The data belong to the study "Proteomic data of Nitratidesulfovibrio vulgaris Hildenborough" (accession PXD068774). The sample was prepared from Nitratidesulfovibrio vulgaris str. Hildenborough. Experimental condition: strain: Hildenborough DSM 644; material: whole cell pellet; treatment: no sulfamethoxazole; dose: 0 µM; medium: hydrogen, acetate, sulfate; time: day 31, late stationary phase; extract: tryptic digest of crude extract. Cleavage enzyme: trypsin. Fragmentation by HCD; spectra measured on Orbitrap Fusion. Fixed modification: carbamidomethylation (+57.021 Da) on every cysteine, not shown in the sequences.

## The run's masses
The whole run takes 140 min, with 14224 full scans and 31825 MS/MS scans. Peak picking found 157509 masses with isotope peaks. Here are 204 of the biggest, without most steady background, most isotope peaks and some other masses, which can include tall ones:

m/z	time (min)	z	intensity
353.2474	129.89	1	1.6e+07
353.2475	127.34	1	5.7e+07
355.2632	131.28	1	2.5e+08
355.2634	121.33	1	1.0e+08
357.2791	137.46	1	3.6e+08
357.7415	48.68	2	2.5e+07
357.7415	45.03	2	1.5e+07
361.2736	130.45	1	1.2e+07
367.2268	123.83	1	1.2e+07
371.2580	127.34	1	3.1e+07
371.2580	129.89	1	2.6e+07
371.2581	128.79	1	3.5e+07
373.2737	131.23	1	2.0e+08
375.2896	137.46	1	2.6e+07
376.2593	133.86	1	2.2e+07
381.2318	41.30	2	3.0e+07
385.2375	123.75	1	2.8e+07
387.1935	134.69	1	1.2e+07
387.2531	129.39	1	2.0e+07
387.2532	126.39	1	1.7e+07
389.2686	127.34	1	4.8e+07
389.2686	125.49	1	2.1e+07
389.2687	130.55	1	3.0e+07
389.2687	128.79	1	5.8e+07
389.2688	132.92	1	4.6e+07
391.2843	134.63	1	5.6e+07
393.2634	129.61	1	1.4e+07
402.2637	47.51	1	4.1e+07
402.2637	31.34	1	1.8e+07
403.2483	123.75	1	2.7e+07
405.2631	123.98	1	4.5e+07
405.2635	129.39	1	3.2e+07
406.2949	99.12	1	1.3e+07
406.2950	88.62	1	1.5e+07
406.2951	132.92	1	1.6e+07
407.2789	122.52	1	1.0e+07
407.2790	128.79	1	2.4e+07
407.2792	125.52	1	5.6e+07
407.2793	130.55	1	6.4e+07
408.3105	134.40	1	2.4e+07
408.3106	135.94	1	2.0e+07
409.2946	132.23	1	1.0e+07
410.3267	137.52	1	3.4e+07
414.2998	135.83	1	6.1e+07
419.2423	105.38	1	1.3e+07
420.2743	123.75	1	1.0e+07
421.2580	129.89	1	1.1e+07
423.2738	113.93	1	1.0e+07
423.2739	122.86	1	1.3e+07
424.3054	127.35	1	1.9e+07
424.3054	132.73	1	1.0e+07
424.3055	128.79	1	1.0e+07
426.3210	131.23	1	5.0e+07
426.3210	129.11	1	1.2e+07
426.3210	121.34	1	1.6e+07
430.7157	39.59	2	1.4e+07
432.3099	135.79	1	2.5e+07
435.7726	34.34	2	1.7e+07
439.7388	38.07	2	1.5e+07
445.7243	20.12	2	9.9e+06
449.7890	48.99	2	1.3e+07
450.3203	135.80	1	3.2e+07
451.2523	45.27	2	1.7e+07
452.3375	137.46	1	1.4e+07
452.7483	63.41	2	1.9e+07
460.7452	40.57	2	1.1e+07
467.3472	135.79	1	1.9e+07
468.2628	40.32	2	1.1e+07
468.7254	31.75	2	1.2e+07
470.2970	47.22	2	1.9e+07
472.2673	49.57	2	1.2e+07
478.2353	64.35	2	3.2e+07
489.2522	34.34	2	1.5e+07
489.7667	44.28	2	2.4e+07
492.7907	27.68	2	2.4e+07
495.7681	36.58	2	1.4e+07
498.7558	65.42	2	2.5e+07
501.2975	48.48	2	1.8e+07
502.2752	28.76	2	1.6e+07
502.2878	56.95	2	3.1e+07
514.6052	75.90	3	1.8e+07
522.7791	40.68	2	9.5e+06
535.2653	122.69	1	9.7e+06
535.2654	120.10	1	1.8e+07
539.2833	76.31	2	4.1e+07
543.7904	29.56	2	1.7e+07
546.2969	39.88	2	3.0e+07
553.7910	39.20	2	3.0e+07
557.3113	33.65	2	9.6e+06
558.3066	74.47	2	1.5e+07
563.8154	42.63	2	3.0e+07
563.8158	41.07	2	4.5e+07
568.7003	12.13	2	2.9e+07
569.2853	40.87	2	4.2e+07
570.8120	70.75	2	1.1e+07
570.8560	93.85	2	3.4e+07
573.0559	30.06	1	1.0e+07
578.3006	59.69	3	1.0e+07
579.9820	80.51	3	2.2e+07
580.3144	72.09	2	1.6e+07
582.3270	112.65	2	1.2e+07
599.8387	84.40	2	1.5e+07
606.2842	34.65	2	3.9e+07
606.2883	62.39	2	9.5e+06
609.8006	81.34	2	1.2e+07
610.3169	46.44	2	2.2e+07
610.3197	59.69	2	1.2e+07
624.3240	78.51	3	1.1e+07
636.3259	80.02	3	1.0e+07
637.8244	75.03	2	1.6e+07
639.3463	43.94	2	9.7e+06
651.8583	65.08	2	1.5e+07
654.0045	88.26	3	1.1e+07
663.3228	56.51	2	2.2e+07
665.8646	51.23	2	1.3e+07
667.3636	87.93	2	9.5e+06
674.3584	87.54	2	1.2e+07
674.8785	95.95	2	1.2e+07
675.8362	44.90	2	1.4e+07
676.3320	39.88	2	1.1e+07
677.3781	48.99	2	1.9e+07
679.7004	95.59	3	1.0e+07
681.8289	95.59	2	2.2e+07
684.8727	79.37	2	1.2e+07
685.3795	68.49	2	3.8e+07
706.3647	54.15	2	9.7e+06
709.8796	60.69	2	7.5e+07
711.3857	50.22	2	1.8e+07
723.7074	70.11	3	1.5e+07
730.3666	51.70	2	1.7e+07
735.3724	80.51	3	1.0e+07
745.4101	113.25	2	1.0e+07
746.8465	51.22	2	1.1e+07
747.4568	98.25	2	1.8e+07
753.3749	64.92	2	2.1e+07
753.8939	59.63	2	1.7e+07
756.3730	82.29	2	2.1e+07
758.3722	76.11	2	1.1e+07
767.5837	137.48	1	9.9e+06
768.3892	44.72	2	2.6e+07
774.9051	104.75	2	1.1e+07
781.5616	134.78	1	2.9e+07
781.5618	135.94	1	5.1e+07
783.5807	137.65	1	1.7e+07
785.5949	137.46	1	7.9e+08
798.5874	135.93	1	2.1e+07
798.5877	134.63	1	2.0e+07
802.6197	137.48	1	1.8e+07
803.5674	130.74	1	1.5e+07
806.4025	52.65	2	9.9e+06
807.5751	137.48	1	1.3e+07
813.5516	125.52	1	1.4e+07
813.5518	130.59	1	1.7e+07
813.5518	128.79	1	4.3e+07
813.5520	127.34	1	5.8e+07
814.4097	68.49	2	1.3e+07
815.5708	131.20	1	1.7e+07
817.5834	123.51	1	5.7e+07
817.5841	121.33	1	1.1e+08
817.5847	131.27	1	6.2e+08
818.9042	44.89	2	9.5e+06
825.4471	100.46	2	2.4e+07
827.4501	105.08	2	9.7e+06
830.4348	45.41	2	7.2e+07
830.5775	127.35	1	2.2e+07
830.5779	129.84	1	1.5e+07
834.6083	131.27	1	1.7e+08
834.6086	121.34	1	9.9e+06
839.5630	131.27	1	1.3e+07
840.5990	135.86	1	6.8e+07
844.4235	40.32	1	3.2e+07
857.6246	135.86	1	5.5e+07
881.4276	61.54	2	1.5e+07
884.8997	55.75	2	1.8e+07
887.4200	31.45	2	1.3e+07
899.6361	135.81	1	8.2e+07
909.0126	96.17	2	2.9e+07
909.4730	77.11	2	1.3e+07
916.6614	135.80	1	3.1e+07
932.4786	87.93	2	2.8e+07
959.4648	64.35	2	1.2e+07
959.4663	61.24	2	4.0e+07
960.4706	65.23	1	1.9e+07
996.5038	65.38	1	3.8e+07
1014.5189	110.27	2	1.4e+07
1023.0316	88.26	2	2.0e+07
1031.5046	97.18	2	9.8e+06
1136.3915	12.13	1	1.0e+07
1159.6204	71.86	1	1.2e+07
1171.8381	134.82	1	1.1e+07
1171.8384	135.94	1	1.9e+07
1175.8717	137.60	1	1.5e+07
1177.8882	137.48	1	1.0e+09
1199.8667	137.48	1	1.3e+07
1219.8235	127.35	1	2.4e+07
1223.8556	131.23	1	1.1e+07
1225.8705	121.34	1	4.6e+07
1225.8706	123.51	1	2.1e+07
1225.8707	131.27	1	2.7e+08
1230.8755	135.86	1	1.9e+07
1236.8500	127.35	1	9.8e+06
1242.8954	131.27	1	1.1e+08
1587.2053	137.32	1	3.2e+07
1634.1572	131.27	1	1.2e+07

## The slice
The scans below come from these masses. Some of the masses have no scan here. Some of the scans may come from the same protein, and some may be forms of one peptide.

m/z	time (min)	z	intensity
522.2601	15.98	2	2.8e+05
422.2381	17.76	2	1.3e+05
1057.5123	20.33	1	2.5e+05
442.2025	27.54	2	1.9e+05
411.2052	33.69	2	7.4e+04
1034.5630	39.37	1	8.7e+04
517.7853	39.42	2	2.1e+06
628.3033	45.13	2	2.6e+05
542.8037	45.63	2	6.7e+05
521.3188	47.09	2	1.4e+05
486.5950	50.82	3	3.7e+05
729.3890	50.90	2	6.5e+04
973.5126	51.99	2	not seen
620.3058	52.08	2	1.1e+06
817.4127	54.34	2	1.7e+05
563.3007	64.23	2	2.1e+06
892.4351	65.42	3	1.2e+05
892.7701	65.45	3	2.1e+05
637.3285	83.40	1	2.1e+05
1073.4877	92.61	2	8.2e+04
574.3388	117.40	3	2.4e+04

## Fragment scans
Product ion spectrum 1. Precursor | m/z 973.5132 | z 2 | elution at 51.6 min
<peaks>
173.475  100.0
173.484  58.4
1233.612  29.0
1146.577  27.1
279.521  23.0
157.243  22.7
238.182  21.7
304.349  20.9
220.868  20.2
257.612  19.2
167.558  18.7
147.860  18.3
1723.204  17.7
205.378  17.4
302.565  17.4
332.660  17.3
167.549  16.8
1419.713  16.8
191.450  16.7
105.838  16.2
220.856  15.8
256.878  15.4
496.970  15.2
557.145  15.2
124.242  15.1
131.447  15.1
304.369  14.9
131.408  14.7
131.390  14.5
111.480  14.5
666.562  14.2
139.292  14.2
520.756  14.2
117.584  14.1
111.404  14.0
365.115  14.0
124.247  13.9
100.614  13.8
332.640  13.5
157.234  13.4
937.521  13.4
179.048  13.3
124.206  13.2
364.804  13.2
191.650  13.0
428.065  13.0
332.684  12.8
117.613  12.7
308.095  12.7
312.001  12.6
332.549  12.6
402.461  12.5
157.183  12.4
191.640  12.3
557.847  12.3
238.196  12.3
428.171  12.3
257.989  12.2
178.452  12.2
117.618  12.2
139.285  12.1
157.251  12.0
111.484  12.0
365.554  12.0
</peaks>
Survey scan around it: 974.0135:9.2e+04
Putative peptide: AVSGIVSVSPEGTSSGVAVSR (0.60)
From: Thio:disulfide interchange protein, putative (DVU_0999, Q72DD0), if the peptide is right
Assigned peaks: 1233.612 [y(13)], 1146.577 [y(12)], 1419.713 [y(15)]

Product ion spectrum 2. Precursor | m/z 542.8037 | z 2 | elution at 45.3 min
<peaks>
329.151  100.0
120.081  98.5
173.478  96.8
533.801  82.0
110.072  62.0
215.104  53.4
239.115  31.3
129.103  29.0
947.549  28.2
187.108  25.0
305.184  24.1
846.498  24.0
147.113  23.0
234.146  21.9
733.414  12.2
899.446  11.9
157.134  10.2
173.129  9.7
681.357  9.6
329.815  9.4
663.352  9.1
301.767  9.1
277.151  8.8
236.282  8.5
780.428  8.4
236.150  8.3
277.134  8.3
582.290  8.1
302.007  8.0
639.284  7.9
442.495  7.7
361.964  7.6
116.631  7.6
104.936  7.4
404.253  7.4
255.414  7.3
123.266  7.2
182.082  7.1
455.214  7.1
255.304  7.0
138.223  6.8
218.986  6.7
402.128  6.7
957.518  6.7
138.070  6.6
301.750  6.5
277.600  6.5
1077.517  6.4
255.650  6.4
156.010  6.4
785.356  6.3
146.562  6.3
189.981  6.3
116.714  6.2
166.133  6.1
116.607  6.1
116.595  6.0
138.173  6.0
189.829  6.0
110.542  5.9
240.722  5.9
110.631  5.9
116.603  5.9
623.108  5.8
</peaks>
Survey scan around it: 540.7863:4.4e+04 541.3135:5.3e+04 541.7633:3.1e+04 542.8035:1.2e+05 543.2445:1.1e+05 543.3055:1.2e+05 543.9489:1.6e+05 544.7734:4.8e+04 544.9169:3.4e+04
Putative peptide: HTLTEVVASK (0.99)
From: Protein HflC (DVU_0683, Q72E95)
Assigned peaks: 533.801 [prec-H2O(2+)], 110.072 [immonium H], 239.115 [b(2)], 129.103 [y(1)-H2O], 947.549 [y(9)], 305.184 [y(3)], 846.498 [y(8)], 147.113 [y(1)], 234.146 [y(2)], 733.414 [y(7)], 681.357 [b(6)], 663.352 [b(6)-H2O], 780.428 [b(7)], 582.290 [b(5)], 404.253 [y(4)]

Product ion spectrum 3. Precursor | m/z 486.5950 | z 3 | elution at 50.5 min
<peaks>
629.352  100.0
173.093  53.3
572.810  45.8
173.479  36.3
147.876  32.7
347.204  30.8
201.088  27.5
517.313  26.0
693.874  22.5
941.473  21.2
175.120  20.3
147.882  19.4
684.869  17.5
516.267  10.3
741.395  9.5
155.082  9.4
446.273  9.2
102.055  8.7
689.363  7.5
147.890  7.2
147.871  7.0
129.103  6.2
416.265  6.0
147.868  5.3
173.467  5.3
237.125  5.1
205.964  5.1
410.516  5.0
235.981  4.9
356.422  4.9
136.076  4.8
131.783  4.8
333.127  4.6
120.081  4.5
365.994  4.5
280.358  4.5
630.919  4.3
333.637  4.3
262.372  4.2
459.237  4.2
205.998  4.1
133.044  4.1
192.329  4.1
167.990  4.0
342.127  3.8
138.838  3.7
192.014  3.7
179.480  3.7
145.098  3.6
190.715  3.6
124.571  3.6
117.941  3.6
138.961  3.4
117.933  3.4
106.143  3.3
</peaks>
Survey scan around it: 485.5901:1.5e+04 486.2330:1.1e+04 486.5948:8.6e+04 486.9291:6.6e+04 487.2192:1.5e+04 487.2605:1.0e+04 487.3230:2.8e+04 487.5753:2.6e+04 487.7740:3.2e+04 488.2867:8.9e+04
Putative peptide: AEIIRGEGDAVATR (0.99)
From: Protein HflC (DVU_0683, Q72E95)
Assigned peaks: 629.352 [y(12)(2+)], 173.093 [a(2)], 572.810 [y(11)(2+)], 347.204 [y(3)], 201.088 [b(2)], 517.313 [y(5)], 693.874 [y(13)(2+)], 941.473 [b(9)], 175.120 [y(1)], 684.869 [y(13)-H2O(2+)], 516.267 [y(10)(2+)], 446.273 [y(4)], 102.055 [immonium E], 689.363 [y(7)]

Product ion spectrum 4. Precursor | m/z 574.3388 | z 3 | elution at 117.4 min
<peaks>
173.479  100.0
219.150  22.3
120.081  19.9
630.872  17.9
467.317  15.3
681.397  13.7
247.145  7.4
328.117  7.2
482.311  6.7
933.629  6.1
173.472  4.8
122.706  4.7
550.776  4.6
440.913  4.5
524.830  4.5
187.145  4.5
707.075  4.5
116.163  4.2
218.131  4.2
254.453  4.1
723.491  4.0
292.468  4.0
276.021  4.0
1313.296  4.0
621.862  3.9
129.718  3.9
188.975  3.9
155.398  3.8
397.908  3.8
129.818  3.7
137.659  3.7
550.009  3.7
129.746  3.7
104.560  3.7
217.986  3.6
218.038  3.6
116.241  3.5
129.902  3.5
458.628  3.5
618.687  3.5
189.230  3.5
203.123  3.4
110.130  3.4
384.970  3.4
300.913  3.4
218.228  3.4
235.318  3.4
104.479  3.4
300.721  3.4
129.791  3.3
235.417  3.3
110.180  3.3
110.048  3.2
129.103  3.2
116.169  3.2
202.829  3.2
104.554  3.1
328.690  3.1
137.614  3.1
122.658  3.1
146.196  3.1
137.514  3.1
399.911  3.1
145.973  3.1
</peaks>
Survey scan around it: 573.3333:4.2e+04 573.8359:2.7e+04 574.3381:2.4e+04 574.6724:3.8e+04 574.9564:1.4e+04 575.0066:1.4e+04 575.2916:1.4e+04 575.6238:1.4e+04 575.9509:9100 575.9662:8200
Putative peptide: FVLTPDDPLLKPIRP (0.99)
From: Protein HflC (DVU_0683, Q72E95)
Assigned peaks: 219.150 [a(2)], 120.081 [immonium F], 630.872 [y(11)(2+)], 467.317 [y(8)(2+)], 681.397 [y(12)(2+)], 247.145 [b(2)], 328.117 [int PDD], 482.311 [y(4)], 933.629 [y(8)], 524.830 [y(9)(2+)], 723.491 [y(6)], 621.862 [y(11)-H2O(2+)]

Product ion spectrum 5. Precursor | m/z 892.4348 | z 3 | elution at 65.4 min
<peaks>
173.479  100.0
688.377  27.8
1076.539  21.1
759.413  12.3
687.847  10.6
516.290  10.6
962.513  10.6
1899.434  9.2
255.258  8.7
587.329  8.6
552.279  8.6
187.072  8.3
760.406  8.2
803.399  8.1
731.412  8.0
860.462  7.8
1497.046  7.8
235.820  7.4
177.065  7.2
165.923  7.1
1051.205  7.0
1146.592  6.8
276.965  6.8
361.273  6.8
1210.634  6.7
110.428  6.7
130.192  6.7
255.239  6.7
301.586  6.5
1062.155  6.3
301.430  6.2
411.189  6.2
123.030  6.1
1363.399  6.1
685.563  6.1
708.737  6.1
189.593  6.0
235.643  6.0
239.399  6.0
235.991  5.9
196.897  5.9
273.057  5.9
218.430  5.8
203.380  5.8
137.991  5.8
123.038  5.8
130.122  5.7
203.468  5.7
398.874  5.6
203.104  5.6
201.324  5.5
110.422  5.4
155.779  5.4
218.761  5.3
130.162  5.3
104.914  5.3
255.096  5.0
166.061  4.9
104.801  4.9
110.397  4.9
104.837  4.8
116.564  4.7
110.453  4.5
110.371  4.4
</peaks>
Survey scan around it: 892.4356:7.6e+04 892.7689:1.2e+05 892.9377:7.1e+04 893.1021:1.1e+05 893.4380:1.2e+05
Putative peptide: DAAPGTGGSLPFPSSTGVDTTATAGNVAR (0.90)
From: Thio:disulfide interchange protein, putative (DVU_0999, Q72DD0)
Assigned peaks: 688.377 [y(7)], 1076.539 [y(11)], 759.413 [y(8)], 516.290 [y(5)], 587.329 [y(6)], 187.072 [b(2)], 860.462 [y(9)]

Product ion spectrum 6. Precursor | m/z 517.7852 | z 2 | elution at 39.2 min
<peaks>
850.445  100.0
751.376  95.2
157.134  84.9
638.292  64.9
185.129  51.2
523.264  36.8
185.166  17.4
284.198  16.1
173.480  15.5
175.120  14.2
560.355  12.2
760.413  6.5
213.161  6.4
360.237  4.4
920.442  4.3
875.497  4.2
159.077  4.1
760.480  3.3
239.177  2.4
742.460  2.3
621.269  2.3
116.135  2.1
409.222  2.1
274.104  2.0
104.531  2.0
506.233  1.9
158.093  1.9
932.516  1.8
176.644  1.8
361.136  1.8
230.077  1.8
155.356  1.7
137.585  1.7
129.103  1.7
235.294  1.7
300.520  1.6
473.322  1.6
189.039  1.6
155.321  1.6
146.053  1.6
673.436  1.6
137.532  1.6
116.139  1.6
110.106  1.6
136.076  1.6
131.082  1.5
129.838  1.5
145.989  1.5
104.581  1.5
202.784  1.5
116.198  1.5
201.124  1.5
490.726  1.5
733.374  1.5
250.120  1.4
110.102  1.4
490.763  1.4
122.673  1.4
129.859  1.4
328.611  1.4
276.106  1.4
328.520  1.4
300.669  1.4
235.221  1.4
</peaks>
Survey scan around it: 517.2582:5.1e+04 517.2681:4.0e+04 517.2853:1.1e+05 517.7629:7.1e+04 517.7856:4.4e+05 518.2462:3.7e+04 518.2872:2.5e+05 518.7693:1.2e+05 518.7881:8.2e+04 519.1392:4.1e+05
Putative peptide: AIVLDNYAR (0.99)
From: Protein HflC (DVU_0683, Q72E95)
Assigned peaks: 850.445 [y(7)], 751.376 [y(6)], 157.134 [a(2)], 638.292 [y(5)], 185.129 [b(2)], 523.264 [y(4)], 185.166 [int IV-CO], 284.198 [b(3)], 175.120 [y(1)], 213.161 [int IV], 621.269 [y(5)-NH3], 409.222 [y(3)], 506.233 [y(4)-NH3], 158.093 [y(1)-NH3], 230.077 [int DN], 136.076 [immonium Y]

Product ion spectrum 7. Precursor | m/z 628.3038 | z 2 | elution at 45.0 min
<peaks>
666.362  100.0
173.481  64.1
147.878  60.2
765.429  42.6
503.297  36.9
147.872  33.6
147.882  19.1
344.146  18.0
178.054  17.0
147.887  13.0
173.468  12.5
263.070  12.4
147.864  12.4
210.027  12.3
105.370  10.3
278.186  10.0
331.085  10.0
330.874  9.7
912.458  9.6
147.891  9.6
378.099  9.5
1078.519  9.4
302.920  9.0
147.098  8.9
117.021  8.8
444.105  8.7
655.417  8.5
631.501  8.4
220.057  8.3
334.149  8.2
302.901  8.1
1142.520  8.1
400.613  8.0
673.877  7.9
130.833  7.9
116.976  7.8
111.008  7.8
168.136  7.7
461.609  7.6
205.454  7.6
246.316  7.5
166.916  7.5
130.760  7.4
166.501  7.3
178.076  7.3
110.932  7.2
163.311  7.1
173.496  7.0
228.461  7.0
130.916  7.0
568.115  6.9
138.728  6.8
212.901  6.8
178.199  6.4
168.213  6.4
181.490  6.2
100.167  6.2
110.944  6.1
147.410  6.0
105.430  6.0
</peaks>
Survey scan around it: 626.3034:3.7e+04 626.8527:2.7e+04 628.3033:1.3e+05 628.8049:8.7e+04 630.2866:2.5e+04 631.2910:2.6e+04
Putative peptide: LDDM[Oxidation]VYSQLR (0.99)
From: Protein HflC (DVU_0683, Q72E95)
Assigned peaks: 666.362 [y(5)], 765.429 [y(6)], 503.297 [y(4)], 344.146 [b(3)], 912.458 [y(7)], 378.099 [int DDM[Oxidation]], 1078.519 [y(9)-CH4SO], 1142.520 [y(9)]

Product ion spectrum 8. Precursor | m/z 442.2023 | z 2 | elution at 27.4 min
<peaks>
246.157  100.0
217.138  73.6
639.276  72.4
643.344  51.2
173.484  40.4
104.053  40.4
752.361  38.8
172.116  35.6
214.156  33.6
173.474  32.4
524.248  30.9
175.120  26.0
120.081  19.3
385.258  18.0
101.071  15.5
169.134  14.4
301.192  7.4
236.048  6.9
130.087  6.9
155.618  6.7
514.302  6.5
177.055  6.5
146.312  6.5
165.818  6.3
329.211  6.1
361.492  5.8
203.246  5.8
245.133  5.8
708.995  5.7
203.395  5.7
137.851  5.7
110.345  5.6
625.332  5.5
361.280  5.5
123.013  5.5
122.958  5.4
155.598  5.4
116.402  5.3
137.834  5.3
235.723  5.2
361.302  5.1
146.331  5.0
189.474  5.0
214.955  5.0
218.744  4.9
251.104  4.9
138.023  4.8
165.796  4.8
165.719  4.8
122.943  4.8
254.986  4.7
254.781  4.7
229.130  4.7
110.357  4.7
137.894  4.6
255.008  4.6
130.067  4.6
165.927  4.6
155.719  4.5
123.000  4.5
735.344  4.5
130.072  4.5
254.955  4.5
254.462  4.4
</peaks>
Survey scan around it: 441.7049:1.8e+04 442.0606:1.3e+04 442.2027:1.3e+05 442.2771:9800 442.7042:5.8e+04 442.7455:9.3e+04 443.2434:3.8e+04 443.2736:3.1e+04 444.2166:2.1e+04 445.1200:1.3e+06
Putative peptide: MLDYDAR (0.98)
From: Protein HflC (DVU_0683, Q72E95)
Assigned peaks: 246.157 [y(2)], 217.138 [a(2)], 639.276 [y(5)], 104.053 [immonium M], 752.361 [y(6)], 524.248 [y(4)], 175.120 [y(1)], 245.133 [b(2)], 229.130 [y(2)-NH3]

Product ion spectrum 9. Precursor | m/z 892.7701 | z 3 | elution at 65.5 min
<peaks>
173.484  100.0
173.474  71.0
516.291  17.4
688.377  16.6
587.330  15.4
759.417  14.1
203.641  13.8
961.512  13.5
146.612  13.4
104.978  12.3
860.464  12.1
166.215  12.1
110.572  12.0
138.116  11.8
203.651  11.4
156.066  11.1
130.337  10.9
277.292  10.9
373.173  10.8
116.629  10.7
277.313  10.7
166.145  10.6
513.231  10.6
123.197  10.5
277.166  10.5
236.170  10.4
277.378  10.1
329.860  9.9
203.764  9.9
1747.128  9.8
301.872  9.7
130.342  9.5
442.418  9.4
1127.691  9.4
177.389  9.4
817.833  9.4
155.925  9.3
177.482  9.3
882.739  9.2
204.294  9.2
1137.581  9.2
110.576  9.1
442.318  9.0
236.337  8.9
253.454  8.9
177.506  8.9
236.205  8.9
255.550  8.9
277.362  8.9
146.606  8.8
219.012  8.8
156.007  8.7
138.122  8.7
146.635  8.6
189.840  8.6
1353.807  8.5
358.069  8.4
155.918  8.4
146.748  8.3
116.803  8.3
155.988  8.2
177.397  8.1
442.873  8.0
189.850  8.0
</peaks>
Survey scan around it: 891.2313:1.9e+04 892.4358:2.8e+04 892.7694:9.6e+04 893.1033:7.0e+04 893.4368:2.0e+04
Putative peptide: DAAPGTGGSLPFPSSTGVDTTATAGNVAR as its M+1 isotope (0.90)
From: Thio:disulfide interchange protein, putative (DVU_0999, Q72DD0)
Assigned peaks: 516.291 [y(5)], 688.377 [y(7)], 587.330 [y(6)], 759.417 [y(8)], 961.512 [y(10)], 860.464 [y(9)], 513.231 [b(6)]

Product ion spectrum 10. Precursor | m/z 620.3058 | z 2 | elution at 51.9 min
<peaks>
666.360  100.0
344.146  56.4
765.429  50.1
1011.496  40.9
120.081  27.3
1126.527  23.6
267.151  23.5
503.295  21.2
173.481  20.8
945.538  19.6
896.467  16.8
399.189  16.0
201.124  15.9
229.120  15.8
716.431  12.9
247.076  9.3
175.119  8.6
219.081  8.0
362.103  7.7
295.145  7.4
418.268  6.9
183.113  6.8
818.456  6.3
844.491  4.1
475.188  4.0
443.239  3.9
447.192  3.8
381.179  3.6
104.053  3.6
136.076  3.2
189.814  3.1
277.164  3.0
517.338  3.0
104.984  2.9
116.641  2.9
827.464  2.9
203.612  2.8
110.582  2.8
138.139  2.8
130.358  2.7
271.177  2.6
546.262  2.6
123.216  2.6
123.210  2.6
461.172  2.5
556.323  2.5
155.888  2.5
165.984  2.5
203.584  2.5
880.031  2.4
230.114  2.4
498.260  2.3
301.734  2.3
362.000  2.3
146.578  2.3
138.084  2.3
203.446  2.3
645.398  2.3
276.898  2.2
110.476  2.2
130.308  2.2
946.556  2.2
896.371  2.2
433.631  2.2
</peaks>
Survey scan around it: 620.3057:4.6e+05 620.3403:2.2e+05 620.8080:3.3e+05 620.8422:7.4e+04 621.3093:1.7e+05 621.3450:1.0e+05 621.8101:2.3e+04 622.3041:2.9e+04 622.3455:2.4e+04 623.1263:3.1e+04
Against scan 7, this peptide measures about 16.00 Da lighter. Recurring here: that scan's b(3), y(4), y(5) and y(6). Shifted by that mass: scan 7's y(7) to 896.467, y(9) to 1126.527.
Putative peptide: LDDMVYSQLR (0.99)
From: Protein HflC (DVU_0683, Q72E95)
Assigned peaks: 666.360 [y(5)], 344.146 [b(3)], 765.429 [y(6)], 1011.496 [y(8)], 1126.527 [y(9)], 503.295 [y(4)], 896.467 [y(7)], 201.124 [a(2)], 229.120 [b(2)], 247.076 [int DM], 175.119 [y(1)], 219.081 [int DM-CO], 362.103 [int DDM], 475.188 [b(4)], 447.192 [a(4)], 104.053 [immonium M], 136.076 [immonium Y], 271.177 [y(2)-NH3], 461.172 [int DDMV]
Likely also present: FFTQAQVTAVK, 2+, precursor 620.34. Ions: 295.145 [b(2)], 418.268 [y(4)], 517.338 [y(5)], 645.398 [y(6)], 716.431 [y(7)], 844.491 [y(8)], 945.538 [y(9)]

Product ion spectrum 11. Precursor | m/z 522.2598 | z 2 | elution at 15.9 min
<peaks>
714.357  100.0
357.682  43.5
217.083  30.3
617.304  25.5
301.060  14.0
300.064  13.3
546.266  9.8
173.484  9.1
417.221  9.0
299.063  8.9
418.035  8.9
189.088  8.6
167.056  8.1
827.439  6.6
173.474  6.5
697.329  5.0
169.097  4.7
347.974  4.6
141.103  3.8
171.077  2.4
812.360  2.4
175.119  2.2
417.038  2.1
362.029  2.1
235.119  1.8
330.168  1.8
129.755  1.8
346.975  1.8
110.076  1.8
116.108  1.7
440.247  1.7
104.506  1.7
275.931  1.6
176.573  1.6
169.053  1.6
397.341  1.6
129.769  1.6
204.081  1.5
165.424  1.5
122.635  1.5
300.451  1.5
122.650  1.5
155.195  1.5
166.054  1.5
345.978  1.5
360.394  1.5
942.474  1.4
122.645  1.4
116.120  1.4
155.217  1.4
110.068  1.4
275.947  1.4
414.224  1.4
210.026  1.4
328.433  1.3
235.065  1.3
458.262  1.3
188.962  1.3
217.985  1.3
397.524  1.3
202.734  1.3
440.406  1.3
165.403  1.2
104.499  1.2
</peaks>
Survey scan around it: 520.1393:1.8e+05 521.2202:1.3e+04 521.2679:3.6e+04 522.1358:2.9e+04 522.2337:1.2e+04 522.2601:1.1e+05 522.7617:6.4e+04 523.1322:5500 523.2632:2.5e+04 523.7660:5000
Putative peptide: TDLPAENQR (0.99)
From: Protein HflC (DVU_0683, Q72E95)
Assigned peaks: 714.357 [y(6)], 357.682 [y(6)(2+)], 217.083 [b(2)], 617.304 [y(5)], 546.266 [y(4)], 417.221 [y(3)], 189.088 [a(2)], 827.439 [y(7)], 697.329 [y(6)-NH3], 169.097 [int PA], 141.103 [int PA-CO], 175.119 [y(1)], 330.168 [b(3)], 942.474 [y(8)], 414.224 [y(7)(2+)]

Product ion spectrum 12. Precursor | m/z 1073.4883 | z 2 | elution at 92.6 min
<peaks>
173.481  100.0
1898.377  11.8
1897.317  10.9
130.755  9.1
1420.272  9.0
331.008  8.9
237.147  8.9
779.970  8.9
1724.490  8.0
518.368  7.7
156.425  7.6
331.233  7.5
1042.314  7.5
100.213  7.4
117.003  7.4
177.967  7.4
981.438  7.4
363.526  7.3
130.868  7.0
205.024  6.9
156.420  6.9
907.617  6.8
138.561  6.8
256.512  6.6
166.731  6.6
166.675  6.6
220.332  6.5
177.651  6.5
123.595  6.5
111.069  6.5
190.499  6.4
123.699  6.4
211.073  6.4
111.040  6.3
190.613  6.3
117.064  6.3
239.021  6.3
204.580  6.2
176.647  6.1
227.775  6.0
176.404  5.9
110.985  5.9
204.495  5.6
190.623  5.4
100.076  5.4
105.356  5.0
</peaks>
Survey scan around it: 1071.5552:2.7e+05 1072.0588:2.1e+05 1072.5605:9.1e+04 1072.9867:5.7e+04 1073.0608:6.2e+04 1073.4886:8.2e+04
Putative peptide: no reliable match

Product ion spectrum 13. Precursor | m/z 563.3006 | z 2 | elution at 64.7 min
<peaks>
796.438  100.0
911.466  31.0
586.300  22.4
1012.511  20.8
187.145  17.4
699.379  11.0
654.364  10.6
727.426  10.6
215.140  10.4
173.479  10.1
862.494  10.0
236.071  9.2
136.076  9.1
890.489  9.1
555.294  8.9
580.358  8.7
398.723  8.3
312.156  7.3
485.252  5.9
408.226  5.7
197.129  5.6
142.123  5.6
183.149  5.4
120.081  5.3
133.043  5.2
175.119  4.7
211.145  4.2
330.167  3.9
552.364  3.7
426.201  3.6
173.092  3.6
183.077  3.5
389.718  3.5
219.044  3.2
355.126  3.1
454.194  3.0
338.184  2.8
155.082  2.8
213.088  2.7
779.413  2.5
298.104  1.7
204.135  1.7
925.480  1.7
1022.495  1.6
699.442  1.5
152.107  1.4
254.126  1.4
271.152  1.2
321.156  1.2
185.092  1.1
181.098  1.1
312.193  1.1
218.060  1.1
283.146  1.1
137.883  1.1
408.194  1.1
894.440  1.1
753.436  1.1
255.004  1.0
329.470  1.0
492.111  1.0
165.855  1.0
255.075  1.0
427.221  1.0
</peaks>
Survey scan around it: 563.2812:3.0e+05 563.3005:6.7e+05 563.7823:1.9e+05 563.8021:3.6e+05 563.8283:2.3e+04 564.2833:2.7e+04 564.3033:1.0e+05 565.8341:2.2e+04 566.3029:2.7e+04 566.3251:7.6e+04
Putative peptide: ITDPLTFYR (0.99)
From: Protein HflC (DVU_0683, Q72E95)
Assigned peaks: 796.438 [y(6)], 911.466 [y(7)], 586.300 [y(4)], 1012.511 [y(8)], 187.145 [a(2)], 699.379 [y(5)], 215.140 [b(2)], 136.076 [immonium Y], 398.723 [y(6)(2+)], 312.156 [b(3)-H2O], 485.252 [y(3)], 197.129 [b(2)-H2O], 183.149 [int PL-CO], 120.081 [immonium F], 175.119 [y(1)], 211.145 [int PL], 330.167 [b(3)], 389.718 [y(6)-H2O(2+)], 338.184 [y(2)], 213.088 [int DP], 779.413 [y(6)-NH3], 321.156 [y(2)-NH3], 185.092 [int DP-CO], 312.193 [int PLT], 894.440 [y(7)-NH3], 427.221 [b(4)]
Likely also present: EADGVVFGFGK, 2+, precursor 563.28. Ions: 204.135 [y(2)], 408.226 [y(4)], 555.294 [y(5)], 654.364 [y(6)], 753.436 [y(7)], 925.480 [y(9)]

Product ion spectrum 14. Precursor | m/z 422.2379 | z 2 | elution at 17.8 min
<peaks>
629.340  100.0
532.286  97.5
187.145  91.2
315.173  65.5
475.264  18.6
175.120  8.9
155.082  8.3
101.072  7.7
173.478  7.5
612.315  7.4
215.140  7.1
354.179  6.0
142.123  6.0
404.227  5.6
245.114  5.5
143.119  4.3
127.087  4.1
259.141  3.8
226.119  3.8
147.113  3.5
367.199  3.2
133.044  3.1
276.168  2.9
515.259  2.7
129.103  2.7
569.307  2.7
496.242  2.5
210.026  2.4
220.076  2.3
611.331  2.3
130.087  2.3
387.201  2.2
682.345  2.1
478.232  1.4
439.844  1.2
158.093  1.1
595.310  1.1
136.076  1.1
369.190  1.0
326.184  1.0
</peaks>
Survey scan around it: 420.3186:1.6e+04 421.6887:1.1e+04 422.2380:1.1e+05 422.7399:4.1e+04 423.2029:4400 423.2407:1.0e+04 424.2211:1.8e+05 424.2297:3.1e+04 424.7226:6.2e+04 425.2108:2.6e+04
Putative peptide: TIPGAQTR (0.99)
From: Protein HflC (DVU_0683, Q72E95)
Assigned peaks: 629.340 [y(6)], 532.286 [y(5)], 187.145 [a(2)], 315.173 [y(6)(2+)], 475.264 [y(4)], 175.120 [y(1)], 155.082 [int PG], 101.072 [immonium Q], 612.315 [y(6)-NH3], 215.140 [b(2)], 354.179 [int PGAQ], 404.227 [y(3)], 127.087 [int PG-CO], 259.141 [y(2)-NH3], 226.119 [int PGA], 276.168 [y(2)], 515.259 [y(5)-NH3], 611.331 [y(6)-H2O], 387.201 [y(3)-NH3], 158.093 [y(1)-NH3]

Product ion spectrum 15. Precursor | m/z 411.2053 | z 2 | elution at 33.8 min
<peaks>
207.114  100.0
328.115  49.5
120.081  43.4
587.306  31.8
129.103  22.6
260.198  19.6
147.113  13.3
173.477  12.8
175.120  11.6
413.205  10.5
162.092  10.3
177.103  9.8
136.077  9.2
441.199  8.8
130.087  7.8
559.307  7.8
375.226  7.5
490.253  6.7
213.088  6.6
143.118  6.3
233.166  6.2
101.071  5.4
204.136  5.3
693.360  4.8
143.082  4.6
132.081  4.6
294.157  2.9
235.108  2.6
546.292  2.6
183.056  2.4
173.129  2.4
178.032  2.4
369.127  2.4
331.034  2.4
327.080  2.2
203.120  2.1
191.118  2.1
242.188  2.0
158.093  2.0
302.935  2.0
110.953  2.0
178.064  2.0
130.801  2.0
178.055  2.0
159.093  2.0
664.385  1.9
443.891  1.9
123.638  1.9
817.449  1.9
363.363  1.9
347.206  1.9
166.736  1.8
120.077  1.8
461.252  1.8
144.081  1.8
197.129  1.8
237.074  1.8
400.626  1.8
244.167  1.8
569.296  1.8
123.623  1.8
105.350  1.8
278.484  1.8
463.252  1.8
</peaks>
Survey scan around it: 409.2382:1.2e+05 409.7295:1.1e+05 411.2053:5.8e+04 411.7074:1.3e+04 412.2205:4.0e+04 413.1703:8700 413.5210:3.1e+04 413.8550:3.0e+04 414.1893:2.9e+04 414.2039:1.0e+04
Putative peptide: SFPDDLK (0.99)
From: Uncharacterized protein (DVU_1434, Q72C50)
Assigned peaks: 207.114 [a(2)], 328.115 [int PDD], 120.081 [immonium F], 587.306 [y(5)], 129.103 [y(1)-H2O], 260.198 [y(2)], 147.113 [y(1)], 441.199 [int PDDL], 130.087 [y(1)-NH3], 375.226 [y(3)], 490.253 [y(4)], 213.088 [int PD], 294.157 [y(5)(2+)], 235.108 [b(2)], 242.188 [y(2)-H2O], 569.296 [y(5)-H2O]

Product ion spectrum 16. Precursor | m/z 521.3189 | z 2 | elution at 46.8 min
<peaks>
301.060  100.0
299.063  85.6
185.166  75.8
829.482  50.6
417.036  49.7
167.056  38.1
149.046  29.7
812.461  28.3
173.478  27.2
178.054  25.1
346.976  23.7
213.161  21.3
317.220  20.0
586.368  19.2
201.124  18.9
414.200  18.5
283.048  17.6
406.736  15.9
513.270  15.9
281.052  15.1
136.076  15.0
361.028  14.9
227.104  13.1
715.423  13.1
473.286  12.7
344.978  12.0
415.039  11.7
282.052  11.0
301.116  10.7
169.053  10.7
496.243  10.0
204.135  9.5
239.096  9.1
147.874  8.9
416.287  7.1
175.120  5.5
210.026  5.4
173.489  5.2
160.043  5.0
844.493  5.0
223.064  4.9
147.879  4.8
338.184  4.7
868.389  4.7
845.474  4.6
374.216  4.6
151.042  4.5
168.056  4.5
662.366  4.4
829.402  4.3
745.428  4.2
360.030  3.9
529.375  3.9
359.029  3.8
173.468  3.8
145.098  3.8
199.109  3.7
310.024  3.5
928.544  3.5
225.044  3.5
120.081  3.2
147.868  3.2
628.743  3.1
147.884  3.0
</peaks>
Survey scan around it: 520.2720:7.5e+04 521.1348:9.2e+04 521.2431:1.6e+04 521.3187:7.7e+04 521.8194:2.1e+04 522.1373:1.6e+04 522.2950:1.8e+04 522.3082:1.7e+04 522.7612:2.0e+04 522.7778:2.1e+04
Putative peptide: LVNGELVIGK (0.99)
From: Uncharacterized protein (DVU_1434, Q72C50)
Assigned peaks: 185.166 [a(2)], 829.482 [y(8)], 812.461 [y(8)-NH3], 213.161 [b(2)], 317.220 [y(3)], 414.200 [int NGEL], 406.736 [y(8)-NH3(2+)], 513.270 [b(5)], 301.116 [int NGE], 496.243 [b(5)-NH3], 204.135 [y(2)], 416.287 [y(4)], 529.375 [y(5)], 928.544 [y(9)]

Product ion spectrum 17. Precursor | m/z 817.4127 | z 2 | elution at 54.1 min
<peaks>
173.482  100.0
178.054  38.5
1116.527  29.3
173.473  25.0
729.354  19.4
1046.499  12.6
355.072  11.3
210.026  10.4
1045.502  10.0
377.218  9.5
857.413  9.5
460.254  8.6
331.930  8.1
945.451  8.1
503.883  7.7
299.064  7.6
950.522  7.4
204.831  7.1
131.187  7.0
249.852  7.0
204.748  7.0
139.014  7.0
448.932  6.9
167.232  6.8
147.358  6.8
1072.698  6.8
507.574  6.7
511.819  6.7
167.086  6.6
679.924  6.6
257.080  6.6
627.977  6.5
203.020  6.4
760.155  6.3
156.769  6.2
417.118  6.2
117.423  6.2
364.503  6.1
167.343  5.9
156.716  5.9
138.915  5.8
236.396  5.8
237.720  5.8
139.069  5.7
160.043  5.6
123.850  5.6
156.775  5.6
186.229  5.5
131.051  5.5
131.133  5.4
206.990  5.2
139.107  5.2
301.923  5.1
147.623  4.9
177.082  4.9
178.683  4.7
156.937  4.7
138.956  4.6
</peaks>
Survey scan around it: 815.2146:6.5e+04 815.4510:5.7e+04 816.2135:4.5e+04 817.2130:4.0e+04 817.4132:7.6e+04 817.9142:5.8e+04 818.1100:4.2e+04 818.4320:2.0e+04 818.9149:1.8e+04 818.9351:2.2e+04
Putative peptide: LSGFIATSGAPGDEGVR (0.90)
From: Thio:disulfide interchange protein, putative (DVU_0999, Q72DD0)
Assigned peaks: 1116.527 [y(12)], 729.354 [y(7)], 1046.499 [y(11) iso1], 1045.502 [y(11)], 857.413 [y(9)], 460.254 [y(4)]

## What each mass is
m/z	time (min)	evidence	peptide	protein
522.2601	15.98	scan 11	TDLPAENQR	Protein HflC (Q72E95)
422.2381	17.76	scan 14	TIPGAQTR	Protein HflC (Q72E95)
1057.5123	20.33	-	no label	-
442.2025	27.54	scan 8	MLDYDAR	Protein HflC (Q72E95)
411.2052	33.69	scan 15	SFPDDLK	Uncharacterized protein (Q72C50)
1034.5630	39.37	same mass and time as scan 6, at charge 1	AIVLDNYAR	Protein HflC (Q72E95)
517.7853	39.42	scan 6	AIVLDNYAR	Protein HflC (Q72E95)
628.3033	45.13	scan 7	LDDM[Oxidation]VYSQLR	Protein HflC (Q72E95)
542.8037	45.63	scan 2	HTLTEVVASK	Protein HflC (Q72E95)
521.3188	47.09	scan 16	LVNGELVIGK	Uncharacterized protein (Q72C50)
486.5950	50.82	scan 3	AEIIRGEGDAVATR	Protein HflC (Q72E95)
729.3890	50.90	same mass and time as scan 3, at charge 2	AEIIRGEGDAVATR	Protein HflC (Q72E95)
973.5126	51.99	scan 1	AVSGIVSVSPEGTSSGVAVSR (uncertain)	Thio:disulfide interchange protein, putative (Q72DD0), if the peptide is right
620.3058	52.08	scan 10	LDDMVYSQLR	Protein HflC (Q72E95)
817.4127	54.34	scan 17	LSGFIATSGAPGDEGVR	Thio:disulfide interchange protein, putative (Q72DD0)
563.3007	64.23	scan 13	ITDPLTFYR	Protein HflC (Q72E95)
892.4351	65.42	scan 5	DAAPGTGGSLPFPSSTGVDTTATAGNVAR	Thio:disulfide interchange protein, putative (Q72DD0)
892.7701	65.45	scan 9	DAAPGTGGSLPFPSSTGVDTTATAGNVAR as its M+1 isotope	Thio:disulfide interchange protein, putative (Q72DD0)
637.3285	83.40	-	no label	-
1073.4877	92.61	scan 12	no label	-
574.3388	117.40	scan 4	FVLTPDDPLLKPIRP	Protein HflC (Q72E95)

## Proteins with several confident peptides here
- Scans 2, 3, 4, 6, 7, 8, 10, 11, 13 and 14: 9 peptides of Protein HflC (DVU_0683, Q72E95). These scans cover residues 66-72, 83-91, 94-102, 106-123, 129-138, 169-177, 224-237 and 269-283 of its 283 residues.
- Scans 5, 9 and 17: 2 peptides of Thio:disulfide interchange protein, putative (DVU_0999, Q72DD0). These scans cover residues 235-263 and 348-364 of its 719 residues. Scan 1 may belong here too.
- Scans 15 and 16: 2 peptides of Uncharacterized protein (DVU_1434, Q72C50). These scans cover residues 10-19 and 72-78 of its 121 residues.